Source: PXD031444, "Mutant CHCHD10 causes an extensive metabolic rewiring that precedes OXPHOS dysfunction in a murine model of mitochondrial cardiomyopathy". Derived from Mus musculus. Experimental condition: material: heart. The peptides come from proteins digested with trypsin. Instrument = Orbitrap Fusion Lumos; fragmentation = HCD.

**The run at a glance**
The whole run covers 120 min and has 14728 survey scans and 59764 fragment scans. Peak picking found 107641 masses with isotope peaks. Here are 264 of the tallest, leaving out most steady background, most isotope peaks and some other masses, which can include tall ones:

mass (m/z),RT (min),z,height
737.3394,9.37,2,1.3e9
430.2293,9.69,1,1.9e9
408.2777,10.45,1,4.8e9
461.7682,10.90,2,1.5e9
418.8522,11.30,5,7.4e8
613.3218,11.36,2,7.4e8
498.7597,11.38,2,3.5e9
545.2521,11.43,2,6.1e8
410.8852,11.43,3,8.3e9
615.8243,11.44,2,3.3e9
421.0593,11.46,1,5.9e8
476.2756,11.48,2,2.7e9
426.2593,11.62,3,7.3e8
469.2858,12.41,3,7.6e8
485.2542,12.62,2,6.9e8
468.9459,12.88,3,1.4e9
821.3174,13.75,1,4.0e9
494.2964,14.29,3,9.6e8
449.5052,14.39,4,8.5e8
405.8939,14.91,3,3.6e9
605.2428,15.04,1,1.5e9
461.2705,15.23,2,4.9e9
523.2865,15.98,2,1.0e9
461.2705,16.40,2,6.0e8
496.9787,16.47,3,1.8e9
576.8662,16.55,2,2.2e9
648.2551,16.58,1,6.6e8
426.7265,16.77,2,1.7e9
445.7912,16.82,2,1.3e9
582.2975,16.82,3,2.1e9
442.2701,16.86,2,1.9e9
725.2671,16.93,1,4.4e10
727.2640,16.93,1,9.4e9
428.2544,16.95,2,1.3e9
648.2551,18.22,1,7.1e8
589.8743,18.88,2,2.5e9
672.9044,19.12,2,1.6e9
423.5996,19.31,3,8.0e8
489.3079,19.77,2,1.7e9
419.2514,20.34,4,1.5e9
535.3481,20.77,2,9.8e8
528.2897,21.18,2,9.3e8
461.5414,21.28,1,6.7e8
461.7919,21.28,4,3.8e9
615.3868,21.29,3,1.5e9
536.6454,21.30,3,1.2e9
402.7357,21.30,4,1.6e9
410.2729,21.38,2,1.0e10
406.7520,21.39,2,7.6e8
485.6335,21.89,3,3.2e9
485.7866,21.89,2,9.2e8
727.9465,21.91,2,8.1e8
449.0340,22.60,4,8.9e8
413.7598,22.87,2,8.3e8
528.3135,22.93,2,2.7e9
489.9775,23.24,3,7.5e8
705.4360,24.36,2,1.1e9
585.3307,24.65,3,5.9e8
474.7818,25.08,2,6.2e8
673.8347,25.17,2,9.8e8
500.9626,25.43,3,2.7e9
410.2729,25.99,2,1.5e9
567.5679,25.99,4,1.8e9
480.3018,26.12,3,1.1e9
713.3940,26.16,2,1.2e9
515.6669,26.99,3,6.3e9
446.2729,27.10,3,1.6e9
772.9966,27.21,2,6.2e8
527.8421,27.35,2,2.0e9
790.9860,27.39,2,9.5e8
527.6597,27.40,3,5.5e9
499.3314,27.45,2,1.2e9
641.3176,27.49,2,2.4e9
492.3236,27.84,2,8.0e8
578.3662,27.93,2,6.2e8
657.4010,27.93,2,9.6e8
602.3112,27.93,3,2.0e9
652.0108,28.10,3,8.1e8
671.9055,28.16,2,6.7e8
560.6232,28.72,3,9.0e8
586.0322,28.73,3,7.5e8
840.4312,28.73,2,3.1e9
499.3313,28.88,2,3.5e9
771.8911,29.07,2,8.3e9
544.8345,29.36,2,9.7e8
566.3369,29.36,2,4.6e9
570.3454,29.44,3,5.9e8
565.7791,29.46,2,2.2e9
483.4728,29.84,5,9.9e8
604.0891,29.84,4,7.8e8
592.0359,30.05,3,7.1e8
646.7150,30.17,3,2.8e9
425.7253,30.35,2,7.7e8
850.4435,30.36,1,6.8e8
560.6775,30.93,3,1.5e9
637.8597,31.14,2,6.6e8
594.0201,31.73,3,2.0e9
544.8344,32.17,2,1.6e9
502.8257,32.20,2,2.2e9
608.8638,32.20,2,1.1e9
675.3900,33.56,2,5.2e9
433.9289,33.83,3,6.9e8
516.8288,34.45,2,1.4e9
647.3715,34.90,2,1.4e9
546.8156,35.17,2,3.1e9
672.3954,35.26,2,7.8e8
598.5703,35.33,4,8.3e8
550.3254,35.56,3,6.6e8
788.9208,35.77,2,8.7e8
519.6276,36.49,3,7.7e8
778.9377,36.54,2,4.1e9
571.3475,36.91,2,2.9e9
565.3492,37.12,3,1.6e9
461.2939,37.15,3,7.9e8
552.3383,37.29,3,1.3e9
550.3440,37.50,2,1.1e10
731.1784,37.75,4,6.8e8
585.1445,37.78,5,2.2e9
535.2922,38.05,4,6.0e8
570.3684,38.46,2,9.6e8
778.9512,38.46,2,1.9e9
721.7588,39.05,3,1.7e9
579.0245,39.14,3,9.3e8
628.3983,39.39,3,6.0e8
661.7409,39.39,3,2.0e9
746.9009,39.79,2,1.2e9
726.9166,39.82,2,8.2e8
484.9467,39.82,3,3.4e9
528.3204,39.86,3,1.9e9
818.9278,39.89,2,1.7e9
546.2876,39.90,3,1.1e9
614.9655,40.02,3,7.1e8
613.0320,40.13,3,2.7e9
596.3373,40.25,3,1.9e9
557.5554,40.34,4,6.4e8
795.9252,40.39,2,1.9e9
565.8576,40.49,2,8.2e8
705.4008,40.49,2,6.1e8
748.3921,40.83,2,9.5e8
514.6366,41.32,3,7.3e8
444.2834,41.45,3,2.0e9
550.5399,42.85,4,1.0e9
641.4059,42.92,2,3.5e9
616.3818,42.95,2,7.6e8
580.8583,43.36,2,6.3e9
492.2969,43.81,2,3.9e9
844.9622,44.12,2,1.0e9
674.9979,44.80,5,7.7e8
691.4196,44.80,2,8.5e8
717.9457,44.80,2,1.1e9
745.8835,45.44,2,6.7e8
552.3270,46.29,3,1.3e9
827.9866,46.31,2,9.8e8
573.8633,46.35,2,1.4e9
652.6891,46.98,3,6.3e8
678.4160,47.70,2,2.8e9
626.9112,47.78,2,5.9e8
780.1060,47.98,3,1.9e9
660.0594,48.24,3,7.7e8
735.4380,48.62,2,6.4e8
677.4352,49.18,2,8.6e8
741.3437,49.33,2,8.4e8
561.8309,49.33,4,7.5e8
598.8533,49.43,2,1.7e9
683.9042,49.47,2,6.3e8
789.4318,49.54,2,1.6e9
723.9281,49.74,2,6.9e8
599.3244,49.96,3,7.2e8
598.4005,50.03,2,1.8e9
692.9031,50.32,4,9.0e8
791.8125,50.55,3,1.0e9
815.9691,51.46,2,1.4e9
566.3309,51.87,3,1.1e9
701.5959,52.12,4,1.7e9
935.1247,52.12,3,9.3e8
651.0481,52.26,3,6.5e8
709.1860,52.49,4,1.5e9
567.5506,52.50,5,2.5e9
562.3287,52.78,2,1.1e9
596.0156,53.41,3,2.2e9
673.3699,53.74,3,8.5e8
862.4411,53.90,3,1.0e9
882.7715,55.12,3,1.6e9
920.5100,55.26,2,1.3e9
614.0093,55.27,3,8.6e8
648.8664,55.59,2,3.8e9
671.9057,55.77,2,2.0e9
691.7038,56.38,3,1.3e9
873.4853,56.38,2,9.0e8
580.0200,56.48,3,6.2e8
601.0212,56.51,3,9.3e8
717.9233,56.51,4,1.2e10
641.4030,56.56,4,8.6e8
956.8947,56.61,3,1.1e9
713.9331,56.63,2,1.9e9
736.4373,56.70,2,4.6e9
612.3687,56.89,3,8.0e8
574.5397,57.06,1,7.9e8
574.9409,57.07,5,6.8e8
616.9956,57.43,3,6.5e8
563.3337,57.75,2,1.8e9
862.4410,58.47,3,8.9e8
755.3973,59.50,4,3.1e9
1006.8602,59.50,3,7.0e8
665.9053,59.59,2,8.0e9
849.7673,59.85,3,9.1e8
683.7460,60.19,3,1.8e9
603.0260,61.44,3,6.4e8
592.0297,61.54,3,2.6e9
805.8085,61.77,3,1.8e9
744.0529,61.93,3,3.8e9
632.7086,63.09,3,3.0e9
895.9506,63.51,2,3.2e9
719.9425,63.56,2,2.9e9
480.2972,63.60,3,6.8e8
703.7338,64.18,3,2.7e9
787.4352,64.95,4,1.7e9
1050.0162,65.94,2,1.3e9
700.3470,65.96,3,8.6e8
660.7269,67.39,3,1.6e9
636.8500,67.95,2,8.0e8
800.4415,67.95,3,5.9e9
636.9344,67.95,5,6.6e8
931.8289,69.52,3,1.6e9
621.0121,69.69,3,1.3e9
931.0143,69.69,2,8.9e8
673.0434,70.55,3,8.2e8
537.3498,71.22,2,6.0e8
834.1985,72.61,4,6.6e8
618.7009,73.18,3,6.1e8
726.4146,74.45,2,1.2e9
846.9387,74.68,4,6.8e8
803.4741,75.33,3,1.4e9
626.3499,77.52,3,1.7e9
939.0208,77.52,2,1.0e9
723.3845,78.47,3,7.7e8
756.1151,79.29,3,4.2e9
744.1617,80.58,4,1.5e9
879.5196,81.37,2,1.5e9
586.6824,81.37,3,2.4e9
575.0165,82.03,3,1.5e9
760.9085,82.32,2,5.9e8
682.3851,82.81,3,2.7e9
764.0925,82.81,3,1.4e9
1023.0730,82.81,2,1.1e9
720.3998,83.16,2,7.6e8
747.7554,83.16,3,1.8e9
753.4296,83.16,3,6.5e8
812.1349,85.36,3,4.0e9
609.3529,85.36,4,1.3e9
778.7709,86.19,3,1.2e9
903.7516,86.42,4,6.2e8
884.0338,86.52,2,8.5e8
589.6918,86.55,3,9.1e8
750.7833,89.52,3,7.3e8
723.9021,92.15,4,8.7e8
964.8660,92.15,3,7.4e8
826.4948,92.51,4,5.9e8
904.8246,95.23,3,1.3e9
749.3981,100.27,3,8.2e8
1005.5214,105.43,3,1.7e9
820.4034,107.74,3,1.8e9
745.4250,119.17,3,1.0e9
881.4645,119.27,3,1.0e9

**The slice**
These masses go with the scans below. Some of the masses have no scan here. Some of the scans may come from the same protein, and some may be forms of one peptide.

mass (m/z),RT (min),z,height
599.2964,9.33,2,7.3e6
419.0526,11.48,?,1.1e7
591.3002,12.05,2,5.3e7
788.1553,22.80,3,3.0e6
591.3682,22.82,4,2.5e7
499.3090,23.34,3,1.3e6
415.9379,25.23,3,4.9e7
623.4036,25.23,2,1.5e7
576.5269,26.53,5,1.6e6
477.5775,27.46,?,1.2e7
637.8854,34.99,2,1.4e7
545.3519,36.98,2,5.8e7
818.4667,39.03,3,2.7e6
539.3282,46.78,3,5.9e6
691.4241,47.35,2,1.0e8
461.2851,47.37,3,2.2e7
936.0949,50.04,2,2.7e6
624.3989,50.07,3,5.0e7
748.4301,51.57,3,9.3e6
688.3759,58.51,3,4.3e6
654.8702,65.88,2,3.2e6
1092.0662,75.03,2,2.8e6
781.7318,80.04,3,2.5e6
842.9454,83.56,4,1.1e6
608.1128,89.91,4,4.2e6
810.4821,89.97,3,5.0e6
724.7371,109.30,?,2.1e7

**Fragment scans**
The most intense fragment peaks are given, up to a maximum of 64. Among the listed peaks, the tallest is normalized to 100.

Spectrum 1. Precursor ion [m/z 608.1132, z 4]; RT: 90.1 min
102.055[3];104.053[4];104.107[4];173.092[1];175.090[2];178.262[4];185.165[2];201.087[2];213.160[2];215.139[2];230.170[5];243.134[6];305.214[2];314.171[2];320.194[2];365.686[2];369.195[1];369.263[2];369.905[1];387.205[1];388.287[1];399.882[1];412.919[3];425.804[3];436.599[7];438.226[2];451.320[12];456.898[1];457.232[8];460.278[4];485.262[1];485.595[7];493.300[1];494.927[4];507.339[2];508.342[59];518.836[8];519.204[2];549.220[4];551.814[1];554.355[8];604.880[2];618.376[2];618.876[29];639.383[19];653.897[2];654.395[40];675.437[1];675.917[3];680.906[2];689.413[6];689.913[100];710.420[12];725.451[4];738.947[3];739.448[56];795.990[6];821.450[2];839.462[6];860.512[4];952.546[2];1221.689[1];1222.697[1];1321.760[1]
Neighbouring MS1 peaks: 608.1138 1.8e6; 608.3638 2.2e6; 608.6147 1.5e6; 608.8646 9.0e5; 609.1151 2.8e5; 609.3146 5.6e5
Peaks accounted for: 451.32: y1 | 508.34: y2 | 639.38: y3 | 320.19: y3++ | 710.42: y4 | 839.46: y5 | 952.55: y6 | 369.26: b1++ | 425.80: b2++ | 518.84: b4++ | 554.36: b5++ | 618.88: b6++ | 654.40: b7++ | 689.91: b8++ | 739.45: b9++ | 795.99: b10++ | 860.51: b11++ | 821.45: y5-H2O | 680.91: b8-H2O++ | 173.09: internal EA-CO | 185.17: internal VI-CO | 201.09: internal EA | 213.16: internal VI | 215.14: internal IE-CO | 243.13: internal IE | 314.17: internal IEA | 102.06: immonium E | 104.05: immonium M | 305.21: cleaved tag
Suggested sequence: [TMTpro]-K[TMTpro]IGEAEAAVIEAMGK[TMTpro], probability 0.99
From: Flotillin-2 (Flot2, Q60634)

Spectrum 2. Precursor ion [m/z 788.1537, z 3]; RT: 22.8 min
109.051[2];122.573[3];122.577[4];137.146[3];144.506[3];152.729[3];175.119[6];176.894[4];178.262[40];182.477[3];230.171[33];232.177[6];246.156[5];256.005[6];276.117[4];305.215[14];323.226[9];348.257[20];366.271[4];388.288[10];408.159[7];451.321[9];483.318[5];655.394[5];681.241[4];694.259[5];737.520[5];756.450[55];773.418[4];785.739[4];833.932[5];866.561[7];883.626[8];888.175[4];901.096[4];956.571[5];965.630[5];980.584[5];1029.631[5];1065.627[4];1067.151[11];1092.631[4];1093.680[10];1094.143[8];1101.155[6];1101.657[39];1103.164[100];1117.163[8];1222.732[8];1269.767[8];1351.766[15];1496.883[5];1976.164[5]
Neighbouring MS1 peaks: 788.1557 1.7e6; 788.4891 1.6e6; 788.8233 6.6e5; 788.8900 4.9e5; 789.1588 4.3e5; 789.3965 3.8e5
Peaks accounted for: 451.32: y1 | 883.63: y2 | 1269.77: y5 | 1496.88: y7 | 737.52: b1 | 866.56: b2 | 965.63: b3 | 483.32: b3++ | 1093.68: b4 | 1222.73: b5 | 1351.77: b6 | 956.57: b8++ | 305.22: cleaved tag
Suggested sequence: [TMTpro]-K[TMTpro]EVQEEQK[TMTpro]K[TMTpro], probability 0.99
From: NAD(P)H dehydrogenase [quinone] 1 (Nqo1, Q64669)

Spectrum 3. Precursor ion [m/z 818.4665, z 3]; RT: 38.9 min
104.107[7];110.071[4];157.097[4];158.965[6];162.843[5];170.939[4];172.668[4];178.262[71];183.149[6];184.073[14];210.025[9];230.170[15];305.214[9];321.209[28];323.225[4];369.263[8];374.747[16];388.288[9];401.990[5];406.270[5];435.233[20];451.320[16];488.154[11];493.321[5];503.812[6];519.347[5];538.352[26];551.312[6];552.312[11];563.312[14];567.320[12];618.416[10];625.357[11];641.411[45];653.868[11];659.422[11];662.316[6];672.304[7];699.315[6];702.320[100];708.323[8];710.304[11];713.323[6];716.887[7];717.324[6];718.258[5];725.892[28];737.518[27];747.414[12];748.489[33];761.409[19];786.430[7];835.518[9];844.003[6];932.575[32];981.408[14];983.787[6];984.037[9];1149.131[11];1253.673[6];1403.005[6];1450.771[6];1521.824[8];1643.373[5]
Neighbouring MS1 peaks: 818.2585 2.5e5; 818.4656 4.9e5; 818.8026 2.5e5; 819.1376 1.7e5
Peaks accounted for: 451.32: y1 | 538.35: y2 | 748.49: y4 | 374.75: y4++ | 835.52: y5 | 932.58: y6 | 737.52: b1 | 369.26: b1++ | 503.81: b4++ | 625.36: b6++ | 653.87: b7++ | 1450.77: b9 | 725.89: b9++ | 1521.82: b10 | 761.41: b10++ | 716.89: b9-H2O++ | 305.21: cleaved tag
Suggested sequence: [TMTpro]-K[TMTpro]PGN[Deamidated]NEGSGAPSPLSK[TMTpro], probability 0.90 / [TMTpro]-K[TMTpro]PGNN[Deamidated]EGSGAPSPLSK[TMTpro], probability 0.05
Positional isomers that this scan does not fully resolve.
From: Clathrin coat assembly protein AP180 (Snap91, Q61548)

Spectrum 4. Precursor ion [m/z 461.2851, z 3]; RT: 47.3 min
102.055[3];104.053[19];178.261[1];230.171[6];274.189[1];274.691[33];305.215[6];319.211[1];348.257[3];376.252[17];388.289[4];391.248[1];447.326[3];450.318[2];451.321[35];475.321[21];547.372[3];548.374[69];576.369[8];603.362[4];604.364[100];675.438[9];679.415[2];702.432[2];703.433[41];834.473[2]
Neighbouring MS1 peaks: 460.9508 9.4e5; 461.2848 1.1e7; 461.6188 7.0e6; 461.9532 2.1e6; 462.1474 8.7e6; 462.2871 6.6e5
Peaks accounted for: 451.32: y1 | 548.37: y2 | 274.69: y2++ | 679.42: y3 | 376.25: b1 | 475.32: b2 | 604.36: b3 | 703.43: b4 | 834.47: b5 | 348.26: a1 | 447.33: a2 | 576.37: a3 | 675.44: a4 | 102.06: immonium E | 104.05: immonium M | 305.22: cleaved tag
Suggested sequence: [TMTpro]-AVEVMPK[TMTpro], probability 0.99
From: Gelsolin (Gsn, P13020)

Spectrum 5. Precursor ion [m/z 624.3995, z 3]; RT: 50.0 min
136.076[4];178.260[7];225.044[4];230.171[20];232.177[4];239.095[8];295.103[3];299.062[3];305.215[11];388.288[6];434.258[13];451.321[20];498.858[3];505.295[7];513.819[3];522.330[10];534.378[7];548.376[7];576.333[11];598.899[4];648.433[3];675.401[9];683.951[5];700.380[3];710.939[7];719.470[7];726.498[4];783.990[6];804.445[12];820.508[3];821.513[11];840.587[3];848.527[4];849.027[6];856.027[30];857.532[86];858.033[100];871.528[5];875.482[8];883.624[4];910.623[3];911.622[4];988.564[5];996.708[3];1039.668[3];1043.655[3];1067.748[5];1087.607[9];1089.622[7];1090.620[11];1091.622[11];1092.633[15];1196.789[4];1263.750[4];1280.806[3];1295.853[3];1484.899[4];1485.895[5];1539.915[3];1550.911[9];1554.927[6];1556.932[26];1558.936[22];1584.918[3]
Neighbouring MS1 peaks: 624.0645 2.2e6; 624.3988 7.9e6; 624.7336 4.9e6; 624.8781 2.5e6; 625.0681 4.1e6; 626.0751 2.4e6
Peaks accounted for: 451.32: y1 | 883.62: y2 | 996.71: y3 | 498.86: y3++ | 1067.75: y4 | 534.38: y4++ | 1196.79: y5 | 598.90: y5++ | 1295.85: y6 | 648.43: y6++ | 683.95: y7++ | 719.47: y8++ | 434.26: b1 | 505.30: b2 | 576.33: b3 | 675.40: b4 | 804.45: b5 | 875.48: b6 | 988.56: b7 | 710.94: b8++ | 305.22: cleaved tag
Suggested sequence: [TMTpro]-EAAVEALK[TMTpro]K[TMTpro], probability 0.99
From: NAD(P)H dehydrogenase [quinone] 1 (Nqo1, Q64669)

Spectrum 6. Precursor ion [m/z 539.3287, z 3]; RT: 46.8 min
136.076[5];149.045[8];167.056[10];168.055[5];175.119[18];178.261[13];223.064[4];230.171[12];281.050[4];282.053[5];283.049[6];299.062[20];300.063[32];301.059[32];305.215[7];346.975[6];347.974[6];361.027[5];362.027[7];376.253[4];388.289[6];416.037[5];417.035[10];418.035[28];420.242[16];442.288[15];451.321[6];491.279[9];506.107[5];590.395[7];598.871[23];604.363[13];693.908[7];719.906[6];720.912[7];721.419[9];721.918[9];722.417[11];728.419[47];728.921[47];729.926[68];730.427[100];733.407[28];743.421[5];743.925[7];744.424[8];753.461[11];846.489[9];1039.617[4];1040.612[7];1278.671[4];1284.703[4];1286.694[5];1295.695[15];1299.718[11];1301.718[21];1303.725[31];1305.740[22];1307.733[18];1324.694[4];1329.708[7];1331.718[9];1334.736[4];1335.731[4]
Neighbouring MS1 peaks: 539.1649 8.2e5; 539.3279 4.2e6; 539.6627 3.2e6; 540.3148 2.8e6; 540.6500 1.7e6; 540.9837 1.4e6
Peaks accounted for: 175.12: y1 | 442.29: y4++ | 598.87: y7++ | 420.24: b1 | 491.28: b2 | 604.36: b3 | 733.41: b4 | 846.49: b5 | 590.40: y2-NH3 | 753.46: y3-NH3 | 136.08: immonium Y | 305.22: cleaved tag
Suggested sequence: [TMTpro]-DALEIYK[TMTpro]R, probability 0.99
From: Clathrin coat assembly protein AP180 (Snap91, Q61548)

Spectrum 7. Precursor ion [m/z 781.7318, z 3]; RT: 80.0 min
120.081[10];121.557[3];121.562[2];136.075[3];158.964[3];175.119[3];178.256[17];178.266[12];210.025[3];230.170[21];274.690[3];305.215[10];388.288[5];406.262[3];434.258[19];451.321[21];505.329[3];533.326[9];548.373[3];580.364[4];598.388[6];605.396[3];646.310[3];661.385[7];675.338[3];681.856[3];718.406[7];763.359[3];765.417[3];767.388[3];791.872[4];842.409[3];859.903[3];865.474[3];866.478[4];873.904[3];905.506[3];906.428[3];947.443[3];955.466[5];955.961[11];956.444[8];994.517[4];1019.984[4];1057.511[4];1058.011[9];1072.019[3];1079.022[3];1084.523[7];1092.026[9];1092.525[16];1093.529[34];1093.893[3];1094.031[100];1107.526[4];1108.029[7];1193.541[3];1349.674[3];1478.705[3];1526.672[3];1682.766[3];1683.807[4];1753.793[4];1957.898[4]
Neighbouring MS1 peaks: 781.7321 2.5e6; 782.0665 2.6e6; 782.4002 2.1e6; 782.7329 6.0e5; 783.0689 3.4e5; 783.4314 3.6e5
Peaks accounted for: no ion series assigned
Suggested sequence: no peptide assigned

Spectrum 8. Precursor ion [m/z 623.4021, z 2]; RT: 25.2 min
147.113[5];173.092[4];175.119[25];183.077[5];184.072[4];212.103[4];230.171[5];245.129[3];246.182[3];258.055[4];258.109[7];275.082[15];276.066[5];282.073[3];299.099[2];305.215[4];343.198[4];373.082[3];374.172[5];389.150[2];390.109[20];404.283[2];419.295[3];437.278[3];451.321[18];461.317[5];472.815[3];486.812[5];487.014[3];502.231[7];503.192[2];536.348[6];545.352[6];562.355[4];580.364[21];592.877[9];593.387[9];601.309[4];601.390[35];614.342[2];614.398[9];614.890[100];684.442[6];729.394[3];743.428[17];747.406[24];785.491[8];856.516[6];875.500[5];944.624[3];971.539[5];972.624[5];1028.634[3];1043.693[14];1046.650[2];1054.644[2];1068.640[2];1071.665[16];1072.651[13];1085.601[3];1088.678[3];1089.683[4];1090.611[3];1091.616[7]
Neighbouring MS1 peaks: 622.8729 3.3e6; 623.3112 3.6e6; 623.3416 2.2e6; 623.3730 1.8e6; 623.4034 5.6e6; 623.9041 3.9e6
Peaks accounted for: 175.12: y1 | 684.44: y6 | 785.49: y7 | 461.32: b1 | 437.28: b5++ | 972.62: b6 | 486.81: b6++ | 536.35: b7++ | 856.52: b5-NH3 | 944.62: a6 | 614.40: prec-H2O++ | 614.89: prec-NH3++ | 305.22: cleaved tag
Suggested sequence: [TMTpro]-RTPITVVR, probability 0.95
From: Gelsolin (Gsn, P13020)

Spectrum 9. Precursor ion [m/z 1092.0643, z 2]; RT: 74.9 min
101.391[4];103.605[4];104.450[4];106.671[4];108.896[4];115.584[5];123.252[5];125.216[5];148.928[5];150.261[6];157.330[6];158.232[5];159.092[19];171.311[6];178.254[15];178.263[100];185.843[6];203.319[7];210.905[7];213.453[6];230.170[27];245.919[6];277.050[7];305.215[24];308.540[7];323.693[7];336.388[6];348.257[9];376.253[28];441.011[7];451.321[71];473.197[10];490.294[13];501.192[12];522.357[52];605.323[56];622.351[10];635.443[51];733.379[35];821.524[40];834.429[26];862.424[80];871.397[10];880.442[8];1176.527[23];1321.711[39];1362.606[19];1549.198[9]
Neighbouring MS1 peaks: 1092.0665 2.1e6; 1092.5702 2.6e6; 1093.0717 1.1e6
Peaks accounted for: 451.32: y1 | 522.36: y2 | 635.44: y3 | 821.52: y4 | 1321.71: y8 | 376.25: b1 | 490.29: b2 | 605.32: b3 | 733.38: b4 | 862.42: b5 | 1176.53: b8 | 1362.61: b9 | 348.26: a1 | 834.43: a5 | 501.19: internal PC[Carbamidomethyl]GW | 159.09: immonium W | 305.22: cleaved tag
Suggested sequence: [TMTpro]-ANDQEPC[Carbamidomethyl]GWWLAK[TMTpro], probability 0.99
From: RNA-binding protein FXR1 (Fxr1, Q61584)

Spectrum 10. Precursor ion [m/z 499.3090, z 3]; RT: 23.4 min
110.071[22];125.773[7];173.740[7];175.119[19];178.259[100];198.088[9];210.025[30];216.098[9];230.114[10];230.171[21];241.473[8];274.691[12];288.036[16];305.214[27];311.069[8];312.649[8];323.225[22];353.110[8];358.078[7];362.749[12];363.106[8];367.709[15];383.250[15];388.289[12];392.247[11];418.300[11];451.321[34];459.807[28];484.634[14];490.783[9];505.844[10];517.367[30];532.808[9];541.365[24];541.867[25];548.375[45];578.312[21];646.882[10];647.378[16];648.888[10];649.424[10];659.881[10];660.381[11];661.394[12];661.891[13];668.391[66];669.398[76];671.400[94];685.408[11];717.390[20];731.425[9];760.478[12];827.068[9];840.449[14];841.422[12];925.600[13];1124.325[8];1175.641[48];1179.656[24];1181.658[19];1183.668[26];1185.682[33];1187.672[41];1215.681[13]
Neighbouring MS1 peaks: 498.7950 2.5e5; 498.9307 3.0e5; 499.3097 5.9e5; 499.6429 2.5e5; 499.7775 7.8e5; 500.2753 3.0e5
Peaks accounted for: 451.32: y1 | 548.38: y2 | 274.69: y2++ | 649.42: y3 | 459.81: y5++ | 392.25: b1 | 578.31: b3 | 367.71: b4++ | 717.39: b4-NH3 | 305.21: cleaved tag
Suggested sequence: [TMTpro]-SADRLTPK[TMTpro], probability 0.90
From: Phosphatidate phosphatase LPIN1 (Lpin1, Q91ZP3)

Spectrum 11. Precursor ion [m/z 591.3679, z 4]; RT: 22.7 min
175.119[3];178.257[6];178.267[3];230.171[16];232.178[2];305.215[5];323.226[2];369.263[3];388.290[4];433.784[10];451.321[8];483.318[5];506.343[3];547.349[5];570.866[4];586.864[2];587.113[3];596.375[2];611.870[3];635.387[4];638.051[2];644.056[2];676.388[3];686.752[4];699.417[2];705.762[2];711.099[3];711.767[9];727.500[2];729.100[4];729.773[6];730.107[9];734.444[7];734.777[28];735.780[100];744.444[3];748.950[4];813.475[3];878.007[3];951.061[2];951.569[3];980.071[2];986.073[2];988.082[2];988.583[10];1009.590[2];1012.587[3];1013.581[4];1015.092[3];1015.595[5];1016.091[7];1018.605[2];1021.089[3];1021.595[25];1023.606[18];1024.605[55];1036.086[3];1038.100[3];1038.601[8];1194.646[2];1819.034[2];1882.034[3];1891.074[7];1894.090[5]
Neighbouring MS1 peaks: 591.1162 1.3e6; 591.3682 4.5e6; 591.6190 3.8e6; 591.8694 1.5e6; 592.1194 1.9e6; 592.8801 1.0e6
Peaks accounted for: 451.32: y1 | 506.34: y3++ | 570.87: y4++ | 635.39: y5++ | 699.42: y6++ | 748.95: y7++ | 813.48: y8++ | 369.26: b1++ | 433.78: b2++ | 483.32: b3++ | 547.35: b4++ | 611.87: b5++ | 676.39: b6++ | 638.05: b8+++ | 586.86: prec-H2O++++ | 587.11: prec-NH3++++ | 305.22: cleaved tag
Suggested sequence: [TMTpro]-K[TMTpro]EVQEEQK[TMTpro]K[TMTpro], probability 0.90
From: NAD(P)H dehydrogenase [quinone] 1 (Nqo1, Q64669)

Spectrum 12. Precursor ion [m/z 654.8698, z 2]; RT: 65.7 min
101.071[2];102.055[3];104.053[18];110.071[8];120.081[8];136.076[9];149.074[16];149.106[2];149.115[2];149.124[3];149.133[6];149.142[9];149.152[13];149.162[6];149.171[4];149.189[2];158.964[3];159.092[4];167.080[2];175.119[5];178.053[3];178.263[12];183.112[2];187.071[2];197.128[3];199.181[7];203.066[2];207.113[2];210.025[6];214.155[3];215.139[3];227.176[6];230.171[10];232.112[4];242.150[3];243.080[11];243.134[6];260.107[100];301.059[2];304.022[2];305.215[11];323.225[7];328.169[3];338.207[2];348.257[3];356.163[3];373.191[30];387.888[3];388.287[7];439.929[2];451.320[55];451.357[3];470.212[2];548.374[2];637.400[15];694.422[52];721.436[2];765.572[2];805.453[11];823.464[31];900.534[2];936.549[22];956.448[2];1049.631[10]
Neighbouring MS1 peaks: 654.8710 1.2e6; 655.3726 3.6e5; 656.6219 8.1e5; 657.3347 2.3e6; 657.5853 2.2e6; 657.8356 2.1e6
Peaks accounted for: 451.32: y1 | 637.40: y2 | 694.42: y3 | 823.46: y4 | 936.55: y5 | 1049.63: y6 | 260.11: b2 | 373.19: b3 | 805.45: y4-H2O | 243.08: b2-NH3 | 356.16: b3-NH3 | 232.11: a2 | 187.07: internal EG | 199.18: internal IL-CO | 214.16: internal QI-CO | 215.14: internal LE-CO | 227.18: internal IL | 242.15: internal QI | 243.13: internal LE | 101.07: immonium Q | 102.06: immonium E | 104.05: immonium M | 159.09: immonium W | 305.22: cleaved tag
Suggested sequence: MQILEGWK[TMTpro], probability 0.99
From: NAD(P)H dehydrogenase [quinone] 1 (Nqo1, Q64669)

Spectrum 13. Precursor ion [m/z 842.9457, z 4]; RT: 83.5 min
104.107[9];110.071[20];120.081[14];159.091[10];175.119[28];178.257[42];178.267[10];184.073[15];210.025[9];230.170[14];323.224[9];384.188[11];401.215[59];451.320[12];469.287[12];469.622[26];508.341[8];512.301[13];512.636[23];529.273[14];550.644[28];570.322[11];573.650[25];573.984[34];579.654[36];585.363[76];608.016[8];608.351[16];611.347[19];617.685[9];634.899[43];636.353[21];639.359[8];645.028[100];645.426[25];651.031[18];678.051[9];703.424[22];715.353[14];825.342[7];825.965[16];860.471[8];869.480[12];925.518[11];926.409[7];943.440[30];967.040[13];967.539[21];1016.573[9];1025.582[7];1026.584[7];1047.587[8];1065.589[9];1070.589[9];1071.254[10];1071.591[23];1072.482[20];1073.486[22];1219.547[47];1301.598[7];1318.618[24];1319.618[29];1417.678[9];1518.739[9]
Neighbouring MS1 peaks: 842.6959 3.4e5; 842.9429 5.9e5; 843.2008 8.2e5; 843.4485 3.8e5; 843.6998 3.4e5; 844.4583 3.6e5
Peaks accounted for: 175.12: y1 | 401.22: y3 | 529.27: y4 | 715.35: y5 | 943.44: y7 | 1072.48: y8 | 1219.55: y9 | 1318.62: y10 | 1417.68: y11 | 1518.74: y12 | 585.36: b5++ | 634.90: b6++ | 703.42: b7++ | 469.29: b7+++ | 512.30: b8+++ | 550.64: b9+++ | 579.65: b10+++ | 925.52: b11++ | 651.03: b12+++ | 1025.58: b13++ | 384.19: y3-NH3 | 926.41: y7-NH3 | 1301.60: y10-NH3 | 860.47: b10-NH3++ | 967.04: b12-H2O++ | 967.54: b12-NH3++ | 1016.57: b13-H2O++ | 110.07: immonium H | 120.08: immonium F | 159.09: immonium W | 469.62: b7+++ isotope | 512.64: b8+++ isotope | 1073.49: y8 isotope | 1319.62: y10 isotope
Suggested sequence: [TMTpro]-GFIK[TMTpro]DVHEDSLTVVFENNWQPER selected as M+1, probability 0.99
From: RNA-binding protein FXR1 (Fxr1, Q61584)

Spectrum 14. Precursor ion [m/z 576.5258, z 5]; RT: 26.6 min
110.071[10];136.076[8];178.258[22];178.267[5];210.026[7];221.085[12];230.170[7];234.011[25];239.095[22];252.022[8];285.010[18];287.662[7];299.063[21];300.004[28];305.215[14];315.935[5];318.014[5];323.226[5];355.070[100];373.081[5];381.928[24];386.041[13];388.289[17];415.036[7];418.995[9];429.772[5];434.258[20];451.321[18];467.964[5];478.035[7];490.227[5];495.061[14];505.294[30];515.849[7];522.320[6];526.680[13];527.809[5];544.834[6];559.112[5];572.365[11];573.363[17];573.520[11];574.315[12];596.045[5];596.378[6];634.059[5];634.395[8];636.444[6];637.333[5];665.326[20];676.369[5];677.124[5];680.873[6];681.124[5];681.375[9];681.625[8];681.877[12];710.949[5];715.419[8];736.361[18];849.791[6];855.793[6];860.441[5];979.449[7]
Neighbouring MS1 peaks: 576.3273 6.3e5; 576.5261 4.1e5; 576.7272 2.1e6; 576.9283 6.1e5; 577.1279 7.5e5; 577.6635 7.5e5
Peaks accounted for: 451.32: y1 | 515.85: y3++ | 573.36: y4++ | 526.68: y5+++ | 572.37: y6+++ | 596.05: y7+++ | 634.06: y8+++ | 434.26: b1 | 505.29: b2 | 665.33: b3 | 736.36: b4 | 979.45: b6 | 637.33: a3 | 110.07: immonium H | 305.22: cleaved tag | 596.38: y7+++ isotope | 634.40: y8+++ isotope
Suggested sequence: [TMTpro]-EAC[Carbamidomethyl]ANENAHK[TMTpro]DFK[TMTpro]K[TMTpro], probability 0.99
From: RNA-binding protein FXR1 (Fxr1, Q61584)

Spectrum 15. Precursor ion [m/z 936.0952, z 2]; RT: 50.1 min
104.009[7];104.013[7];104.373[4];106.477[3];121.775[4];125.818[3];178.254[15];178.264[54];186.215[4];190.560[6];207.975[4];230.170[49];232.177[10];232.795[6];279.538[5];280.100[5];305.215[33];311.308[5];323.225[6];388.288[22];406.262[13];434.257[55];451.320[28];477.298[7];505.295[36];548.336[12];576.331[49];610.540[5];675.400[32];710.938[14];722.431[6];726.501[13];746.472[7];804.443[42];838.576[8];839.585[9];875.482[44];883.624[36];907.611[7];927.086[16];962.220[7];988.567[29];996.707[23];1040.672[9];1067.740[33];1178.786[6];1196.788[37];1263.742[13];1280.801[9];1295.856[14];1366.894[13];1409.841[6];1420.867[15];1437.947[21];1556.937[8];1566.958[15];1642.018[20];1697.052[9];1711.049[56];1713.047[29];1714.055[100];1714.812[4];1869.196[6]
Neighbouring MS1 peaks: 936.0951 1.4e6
The same neutral mass as scan 5, in a different charge state and at about the same time. The peaks in common include scan 5's b7, b8++, y1, y2, y3, y4, y5 and y6.
Peaks accounted for: 451.32: y1 | 883.62: y2 | 996.71: y3 | 1067.74: y4 | 1196.79: y5 | 1295.86: y6 | 1366.89: y7 | 434.26: b1 | 505.30: b2 | 576.33: b3 | 675.40: b4 | 804.44: b5 | 875.48: b6 | 988.57: b7 | 1420.87: b8 | 710.94: b8++ | 1178.79: y5-H2O | 406.26: a1 | 477.30: a2 | 548.34: a3 | 927.09: prec-H2O++ | 746.47: internal EALK[TMTpro] | 305.22: cleaved tag
Suggested sequence: [TMTpro]-EAAVEALK[TMTpro]K[TMTpro], probability 0.99
From: NAD(P)H dehydrogenase [quinone] 1 (Nqo1, Q64669)

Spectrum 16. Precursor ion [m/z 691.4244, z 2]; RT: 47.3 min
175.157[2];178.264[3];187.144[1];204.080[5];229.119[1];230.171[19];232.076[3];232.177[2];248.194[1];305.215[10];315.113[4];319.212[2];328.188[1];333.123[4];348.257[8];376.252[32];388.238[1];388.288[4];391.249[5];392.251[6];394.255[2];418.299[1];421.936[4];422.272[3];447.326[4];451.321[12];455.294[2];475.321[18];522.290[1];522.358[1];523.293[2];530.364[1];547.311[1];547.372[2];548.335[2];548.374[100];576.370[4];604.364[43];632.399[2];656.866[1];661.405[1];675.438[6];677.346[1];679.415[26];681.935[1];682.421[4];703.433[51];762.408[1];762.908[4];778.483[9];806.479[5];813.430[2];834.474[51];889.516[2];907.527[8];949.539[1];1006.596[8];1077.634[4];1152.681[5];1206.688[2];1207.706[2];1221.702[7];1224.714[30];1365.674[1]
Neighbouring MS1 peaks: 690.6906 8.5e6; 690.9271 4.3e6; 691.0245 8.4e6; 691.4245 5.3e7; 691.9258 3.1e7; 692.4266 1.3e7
The same neutral mass as scan 4, in a different charge state and at about the same time. The peaks in common include that scan's b1, b2, b3, b4, b5, y1, y2 and y3.
Peaks accounted for: 451.32: y1 | 548.37: y2 | 679.42: y3 | 778.48: y4 | 907.53: y5 | 1006.60: y6 | 376.25: b1 | 475.32: b2 | 604.36: b3 | 703.43: b4 | 834.47: b5 | 530.36: y2-H2O | 661.41: y3-H2O | 889.52: y5-H2O | 348.26: a1 | 447.33: a2 | 576.37: a3 | 675.44: a4 | 806.48: a5 | 682.42: prec-H2O++ | 229.12: internal VE | 328.19: internal VEV | 305.22: cleaved tag
Suggested sequence: [TMTpro]-AVEVMPK[TMTpro], probability 0.99
From: Gelsolin (Gsn, P13020)

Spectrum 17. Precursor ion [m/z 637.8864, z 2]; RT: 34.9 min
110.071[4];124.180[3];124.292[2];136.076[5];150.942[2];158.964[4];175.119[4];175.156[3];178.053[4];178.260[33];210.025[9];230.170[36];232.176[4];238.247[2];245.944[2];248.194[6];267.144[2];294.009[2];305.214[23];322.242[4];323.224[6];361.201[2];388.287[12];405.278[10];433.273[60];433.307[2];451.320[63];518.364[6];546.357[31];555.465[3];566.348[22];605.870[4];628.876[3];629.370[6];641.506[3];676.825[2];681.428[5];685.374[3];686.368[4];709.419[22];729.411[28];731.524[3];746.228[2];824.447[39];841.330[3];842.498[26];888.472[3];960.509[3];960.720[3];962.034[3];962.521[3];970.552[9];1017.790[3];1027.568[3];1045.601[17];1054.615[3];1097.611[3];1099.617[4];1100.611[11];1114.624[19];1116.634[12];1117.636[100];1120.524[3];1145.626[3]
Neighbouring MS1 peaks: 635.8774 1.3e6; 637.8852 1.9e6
Peaks accounted for: no ion series assigned
Suggested sequence: unknown

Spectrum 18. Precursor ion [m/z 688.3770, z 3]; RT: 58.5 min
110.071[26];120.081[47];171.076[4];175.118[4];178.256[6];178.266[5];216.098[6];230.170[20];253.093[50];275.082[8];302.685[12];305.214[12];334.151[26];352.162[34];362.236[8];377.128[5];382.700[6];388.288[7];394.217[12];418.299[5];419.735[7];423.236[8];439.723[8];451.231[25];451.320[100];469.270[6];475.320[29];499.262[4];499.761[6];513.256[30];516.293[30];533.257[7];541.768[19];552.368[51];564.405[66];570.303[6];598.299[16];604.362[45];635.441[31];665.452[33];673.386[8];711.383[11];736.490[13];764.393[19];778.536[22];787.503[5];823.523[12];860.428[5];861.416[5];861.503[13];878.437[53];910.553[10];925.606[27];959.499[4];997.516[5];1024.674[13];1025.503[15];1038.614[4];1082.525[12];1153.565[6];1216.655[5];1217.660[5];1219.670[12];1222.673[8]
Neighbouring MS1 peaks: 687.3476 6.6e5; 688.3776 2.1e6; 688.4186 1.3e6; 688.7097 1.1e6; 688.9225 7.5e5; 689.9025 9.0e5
Peaks accounted for: 451.32: y1 | 564.41: y2 | 635.44: y3 | 736.49: y4 | 823.52: y5 | 910.55: y6 | 1038.61: y8 | 362.24: b1 | 475.32: b2 | 604.36: b3 | 764.39: b4 | 878.44: b5 | 1025.50: b6 | 1082.53: b7 | 1153.57: b8 | 860.43: b5-H2O | 861.42: b5-NH3 | 997.52: a6 | 216.10: internal GAS | 275.08: internal C[Carbamidomethyl]N | 120.08: immonium F | 305.21: cleaved tag
Suggested sequence: [TMTpro]-GLEC[Carbamidomethyl]NFGASSTALK[TMTpro], probability 0.99
From: CCN family member 1 (Ccn1, P18406)

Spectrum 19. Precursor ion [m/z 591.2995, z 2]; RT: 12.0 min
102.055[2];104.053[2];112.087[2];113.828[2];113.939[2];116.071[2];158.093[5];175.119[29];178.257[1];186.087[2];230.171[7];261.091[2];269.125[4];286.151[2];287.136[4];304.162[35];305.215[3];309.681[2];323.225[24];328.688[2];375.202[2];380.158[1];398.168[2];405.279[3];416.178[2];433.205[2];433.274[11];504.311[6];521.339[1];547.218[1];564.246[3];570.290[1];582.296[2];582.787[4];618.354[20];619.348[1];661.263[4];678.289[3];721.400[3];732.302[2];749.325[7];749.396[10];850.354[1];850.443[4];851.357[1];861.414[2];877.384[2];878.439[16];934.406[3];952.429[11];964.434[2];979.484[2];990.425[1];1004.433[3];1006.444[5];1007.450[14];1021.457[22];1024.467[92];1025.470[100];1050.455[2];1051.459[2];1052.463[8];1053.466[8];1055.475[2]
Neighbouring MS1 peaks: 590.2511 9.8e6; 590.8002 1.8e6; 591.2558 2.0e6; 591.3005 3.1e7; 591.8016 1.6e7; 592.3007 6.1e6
Peaks accounted for: 175.12: y1 | 304.16: y2 | 433.21: y3 | 564.25: y4 | 678.29: y5 | 749.33: y6 | 433.27: b1 | 504.31: b2 | 618.35: b3 | 749.40: b4 | 878.44: b5 | 158.09: y1-NH3 | 286.15: y2-H2O | 287.14: y2-NH3 | 416.18: y3-NH3 | 547.22: y4-NH3 | 661.26: y5-NH3 | 732.30: y6-NH3 | 861.41: b5-NH3 | 405.28: a1 | 721.40: a4 | 850.44: a5 | 582.30: prec-H2O++ | 582.79: prec-NH3++ | 102.06: immonium E | 104.05: immonium M | 112.09: immonium R-NH3 | 305.22: cleaved tag
Suggested sequence: [TMTpro]-QANMEER, probability 0.99
From: Gelsolin (Gsn, P13020)

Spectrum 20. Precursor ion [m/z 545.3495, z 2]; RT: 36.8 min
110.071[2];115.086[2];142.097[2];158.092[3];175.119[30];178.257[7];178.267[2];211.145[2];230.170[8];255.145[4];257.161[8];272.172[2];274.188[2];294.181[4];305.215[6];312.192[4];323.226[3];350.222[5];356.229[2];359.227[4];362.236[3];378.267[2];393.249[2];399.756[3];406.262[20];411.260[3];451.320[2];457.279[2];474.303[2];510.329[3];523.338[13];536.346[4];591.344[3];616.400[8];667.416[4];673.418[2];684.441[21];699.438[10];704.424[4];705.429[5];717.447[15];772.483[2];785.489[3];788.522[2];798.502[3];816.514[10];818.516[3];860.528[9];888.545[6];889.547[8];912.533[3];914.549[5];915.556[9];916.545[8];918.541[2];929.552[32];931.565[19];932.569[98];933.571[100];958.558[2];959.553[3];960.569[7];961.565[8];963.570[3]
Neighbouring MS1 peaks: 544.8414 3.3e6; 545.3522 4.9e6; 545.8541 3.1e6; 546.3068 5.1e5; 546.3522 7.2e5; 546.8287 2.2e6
Relative to scan 8, this peptide measures about 156.11 Da lighter. The peaks in common include scan 8's y1 and y6. Shifted by that mass: scan 8's b6 to 816.51 (b5 here).
Peaks accounted for: 175.12: y1 | 274.19: y2 | 474.30: y4 | 684.44: y6 | 406.26: b1 | 616.40: b3 | 717.45: b4 | 816.51: b5 | 158.09: y1-NH3 | 257.16: y2-NH3 | 356.23: y3-NH3 | 457.28: y4-NH3 | 667.42: y6-NH3 | 699.44: b4-H2O | 798.50: b5-H2O | 378.27: a1 | 788.52: a5 | 536.35: prec-H2O++ | 294.18: internal PIT-H2O | 312.19: internal PIT | 411.26: internal PITV | 510.33: internal PITVV | 305.22: cleaved tag
Suggested sequence: [TMTpro]-TPITVVR, probability 0.90
From: Gelsolin (Gsn, P13020)

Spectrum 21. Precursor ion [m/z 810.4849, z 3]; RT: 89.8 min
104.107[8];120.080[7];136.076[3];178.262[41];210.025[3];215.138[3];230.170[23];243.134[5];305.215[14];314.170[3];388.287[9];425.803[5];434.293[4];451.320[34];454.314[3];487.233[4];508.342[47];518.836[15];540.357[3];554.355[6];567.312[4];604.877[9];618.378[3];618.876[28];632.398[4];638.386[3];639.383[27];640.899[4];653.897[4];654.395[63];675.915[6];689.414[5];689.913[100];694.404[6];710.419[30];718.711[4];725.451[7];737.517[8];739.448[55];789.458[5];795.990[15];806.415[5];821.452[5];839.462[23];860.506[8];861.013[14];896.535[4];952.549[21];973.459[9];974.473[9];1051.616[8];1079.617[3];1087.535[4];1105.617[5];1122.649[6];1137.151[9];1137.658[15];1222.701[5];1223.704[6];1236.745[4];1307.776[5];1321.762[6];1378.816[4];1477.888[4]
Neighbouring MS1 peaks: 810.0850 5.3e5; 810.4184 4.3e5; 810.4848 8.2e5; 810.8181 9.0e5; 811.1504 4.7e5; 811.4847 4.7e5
The same neutral mass as scan 1, in a different charge state and at about the same time. Shared peaks include that scan's b10++, b11++, y1, y2, y3, y4, y5 and y6.
Peaks accounted for: 451.32: y1 | 508.34: y2 | 639.38: y3 | 710.42: y4 | 839.46: y5 | 952.55: y6 | 1051.62: y7 | 1122.65: y8 | 737.52: b1 | 425.80: b2++ | 454.31: b3++ | 518.84: b4++ | 554.36: b5++ | 1236.75: b6 | 618.88: b6++ | 1307.78: b7 | 654.40: b7++ | 1378.82: b8 | 689.91: b8++ | 1477.89: b9 | 739.45: b9++ | 795.99: b10++ | 860.51: b11++ | 434.29: y1-NH3 | 821.45: y5-H2O | 1105.62: y8-NH3 | 215.14: internal IE-CO | 243.13: internal IE | 314.17: internal IEA | 305.22: cleaved tag | 861.01: b11++ isotope
Suggested sequence: [TMTpro]-K[TMTpro]IGEAEAAVIEAMGK[TMTpro], probability 0.99
From: Flotillin-2 (Flot2, Q60634)

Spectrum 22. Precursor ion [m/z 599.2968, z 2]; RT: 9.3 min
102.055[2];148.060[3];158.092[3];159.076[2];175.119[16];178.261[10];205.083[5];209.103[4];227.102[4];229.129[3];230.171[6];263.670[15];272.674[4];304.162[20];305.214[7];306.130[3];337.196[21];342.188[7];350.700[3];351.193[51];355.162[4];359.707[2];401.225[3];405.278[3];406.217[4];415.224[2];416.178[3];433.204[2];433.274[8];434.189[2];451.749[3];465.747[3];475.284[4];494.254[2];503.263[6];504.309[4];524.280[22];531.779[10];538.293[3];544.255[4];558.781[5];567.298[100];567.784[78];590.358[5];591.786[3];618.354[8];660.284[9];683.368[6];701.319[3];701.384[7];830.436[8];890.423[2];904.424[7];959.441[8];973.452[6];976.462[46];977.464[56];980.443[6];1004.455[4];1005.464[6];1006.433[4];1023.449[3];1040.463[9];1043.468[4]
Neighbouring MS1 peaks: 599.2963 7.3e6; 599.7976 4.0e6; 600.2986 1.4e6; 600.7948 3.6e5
Against scan 19, this peptide measures about 15.99 Da heavier. Recurring here: that scan's b1, b2, b3, y1, y2 and y3.
Peaks accounted for: 175.12: y1 | 304.16: y2 | 433.20: y3 | 433.27: b1 | 504.31: b2 | 618.35: b3 | 158.09: y1-NH3 | 416.18: y3-NH3 | 701.32: y6-CH4SO | 830.44: b5-CH4SO | 1005.46: b6-H2O | 405.28: a1 | 590.36: a3 | 567.30: prec-CH4SO++ | 102.06: immonium E | 305.21: cleaved tag
Suggested sequence: [TMTpro]-QANM[Oxidation]EER, probability 0.90
From: Gelsolin (Gsn, P13020)

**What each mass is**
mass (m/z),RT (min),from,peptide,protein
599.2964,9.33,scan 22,[TMTpro]-QANM[Oxidation]EER,Gsn
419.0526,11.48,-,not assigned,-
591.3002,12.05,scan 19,[TMTpro]-QANMEER,Gsn
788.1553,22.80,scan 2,[TMTpro]-K[TMTpro]EVQEEQK[TMTpro]K[TMTpro],Nqo1
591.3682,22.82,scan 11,[TMTpro]-K[TMTpro]EVQEEQK[TMTpro]K[TMTpro],Nqo1
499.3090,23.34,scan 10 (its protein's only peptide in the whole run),[TMTpro]-SADRLTPK[TMTpro],Lpin1 (rests on one peptide)
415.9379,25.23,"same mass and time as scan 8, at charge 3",[TMTpro]-RTPITVVR,Gsn
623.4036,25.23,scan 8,[TMTpro]-RTPITVVR,Gsn
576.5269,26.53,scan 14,[TMTpro]-EAC[Carbamidomethyl]ANENAHK[TMTpro]DFK[TMTpro]K[TMTpro],Fxr1
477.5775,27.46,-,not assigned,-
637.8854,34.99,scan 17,not assigned,-
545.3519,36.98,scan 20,[TMTpro]-TPITVVR,Gsn
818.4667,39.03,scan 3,[TMTpro]-K[TMTpro]PGN[Deamidated]NEGSGAPSPLSK[TMTpro] (site uncertain),Snap91
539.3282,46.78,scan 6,[TMTpro]-DALEIYK[TMTpro]R,Snap91
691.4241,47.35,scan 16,[TMTpro]-AVEVMPK[TMTpro],Gsn
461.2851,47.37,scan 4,[TMTpro]-AVEVMPK[TMTpro],Gsn
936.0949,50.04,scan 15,[TMTpro]-EAAVEALK[TMTpro]K[TMTpro],Nqo1
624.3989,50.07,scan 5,[TMTpro]-EAAVEALK[TMTpro]K[TMTpro],Nqo1
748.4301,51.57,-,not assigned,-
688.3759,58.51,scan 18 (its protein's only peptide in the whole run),[TMTpro]-GLEC[Carbamidomethyl]NFGASSTALK[TMTpro],Ccn1 (rests on one peptide)
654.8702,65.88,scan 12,MQILEGWK[TMTpro],Nqo1
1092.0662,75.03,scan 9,[TMTpro]-ANDQEPC[Carbamidomethyl]GWWLAK[TMTpro],Fxr1
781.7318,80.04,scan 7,not assigned,-
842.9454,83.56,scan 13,[TMTpro]-GFIK[TMTpro]DVHEDSLTVVFENNWQPER selected as M+1,Fxr1
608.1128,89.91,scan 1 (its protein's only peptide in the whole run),[TMTpro]-K[TMTpro]IGEAEAAVIEAMGK[TMTpro],Flot2 (rests on one peptide)
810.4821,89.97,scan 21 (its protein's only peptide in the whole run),[TMTpro]-K[TMTpro]IGEAEAAVIEAMGK[TMTpro],Flot2 (rests on one peptide)
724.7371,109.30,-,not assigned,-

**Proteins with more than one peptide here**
- Scans 2, 5, 11, 12 and 15: 3 peptides of NAD(P)H dehydrogenase [quinone] 1 (Nqo1, Q64669). These scans cover residues 24-32, 202-209 and 241-249 of its 274 residues.
- Scans 3 and 6: 2 peptides of Clathrin coat assembly protein AP180 (Snap91, Q61548). These scans cover residues 232-239 and 289-304 of its 901 residues.
- Scans 4, 8, 16, 19, 20 and 22: 4 peptides of Gelsolin (Gsn, P13020). These scans cover residues 347-353, 576-582 and 739-746 of its 780 residues.
- Scans 9, 13 and 14: 3 peptides of RNA-binding protein FXR1 (Fxr1, Q61584). These scans cover residues 18-40, 71-83 and 139-152 of its 677 residues.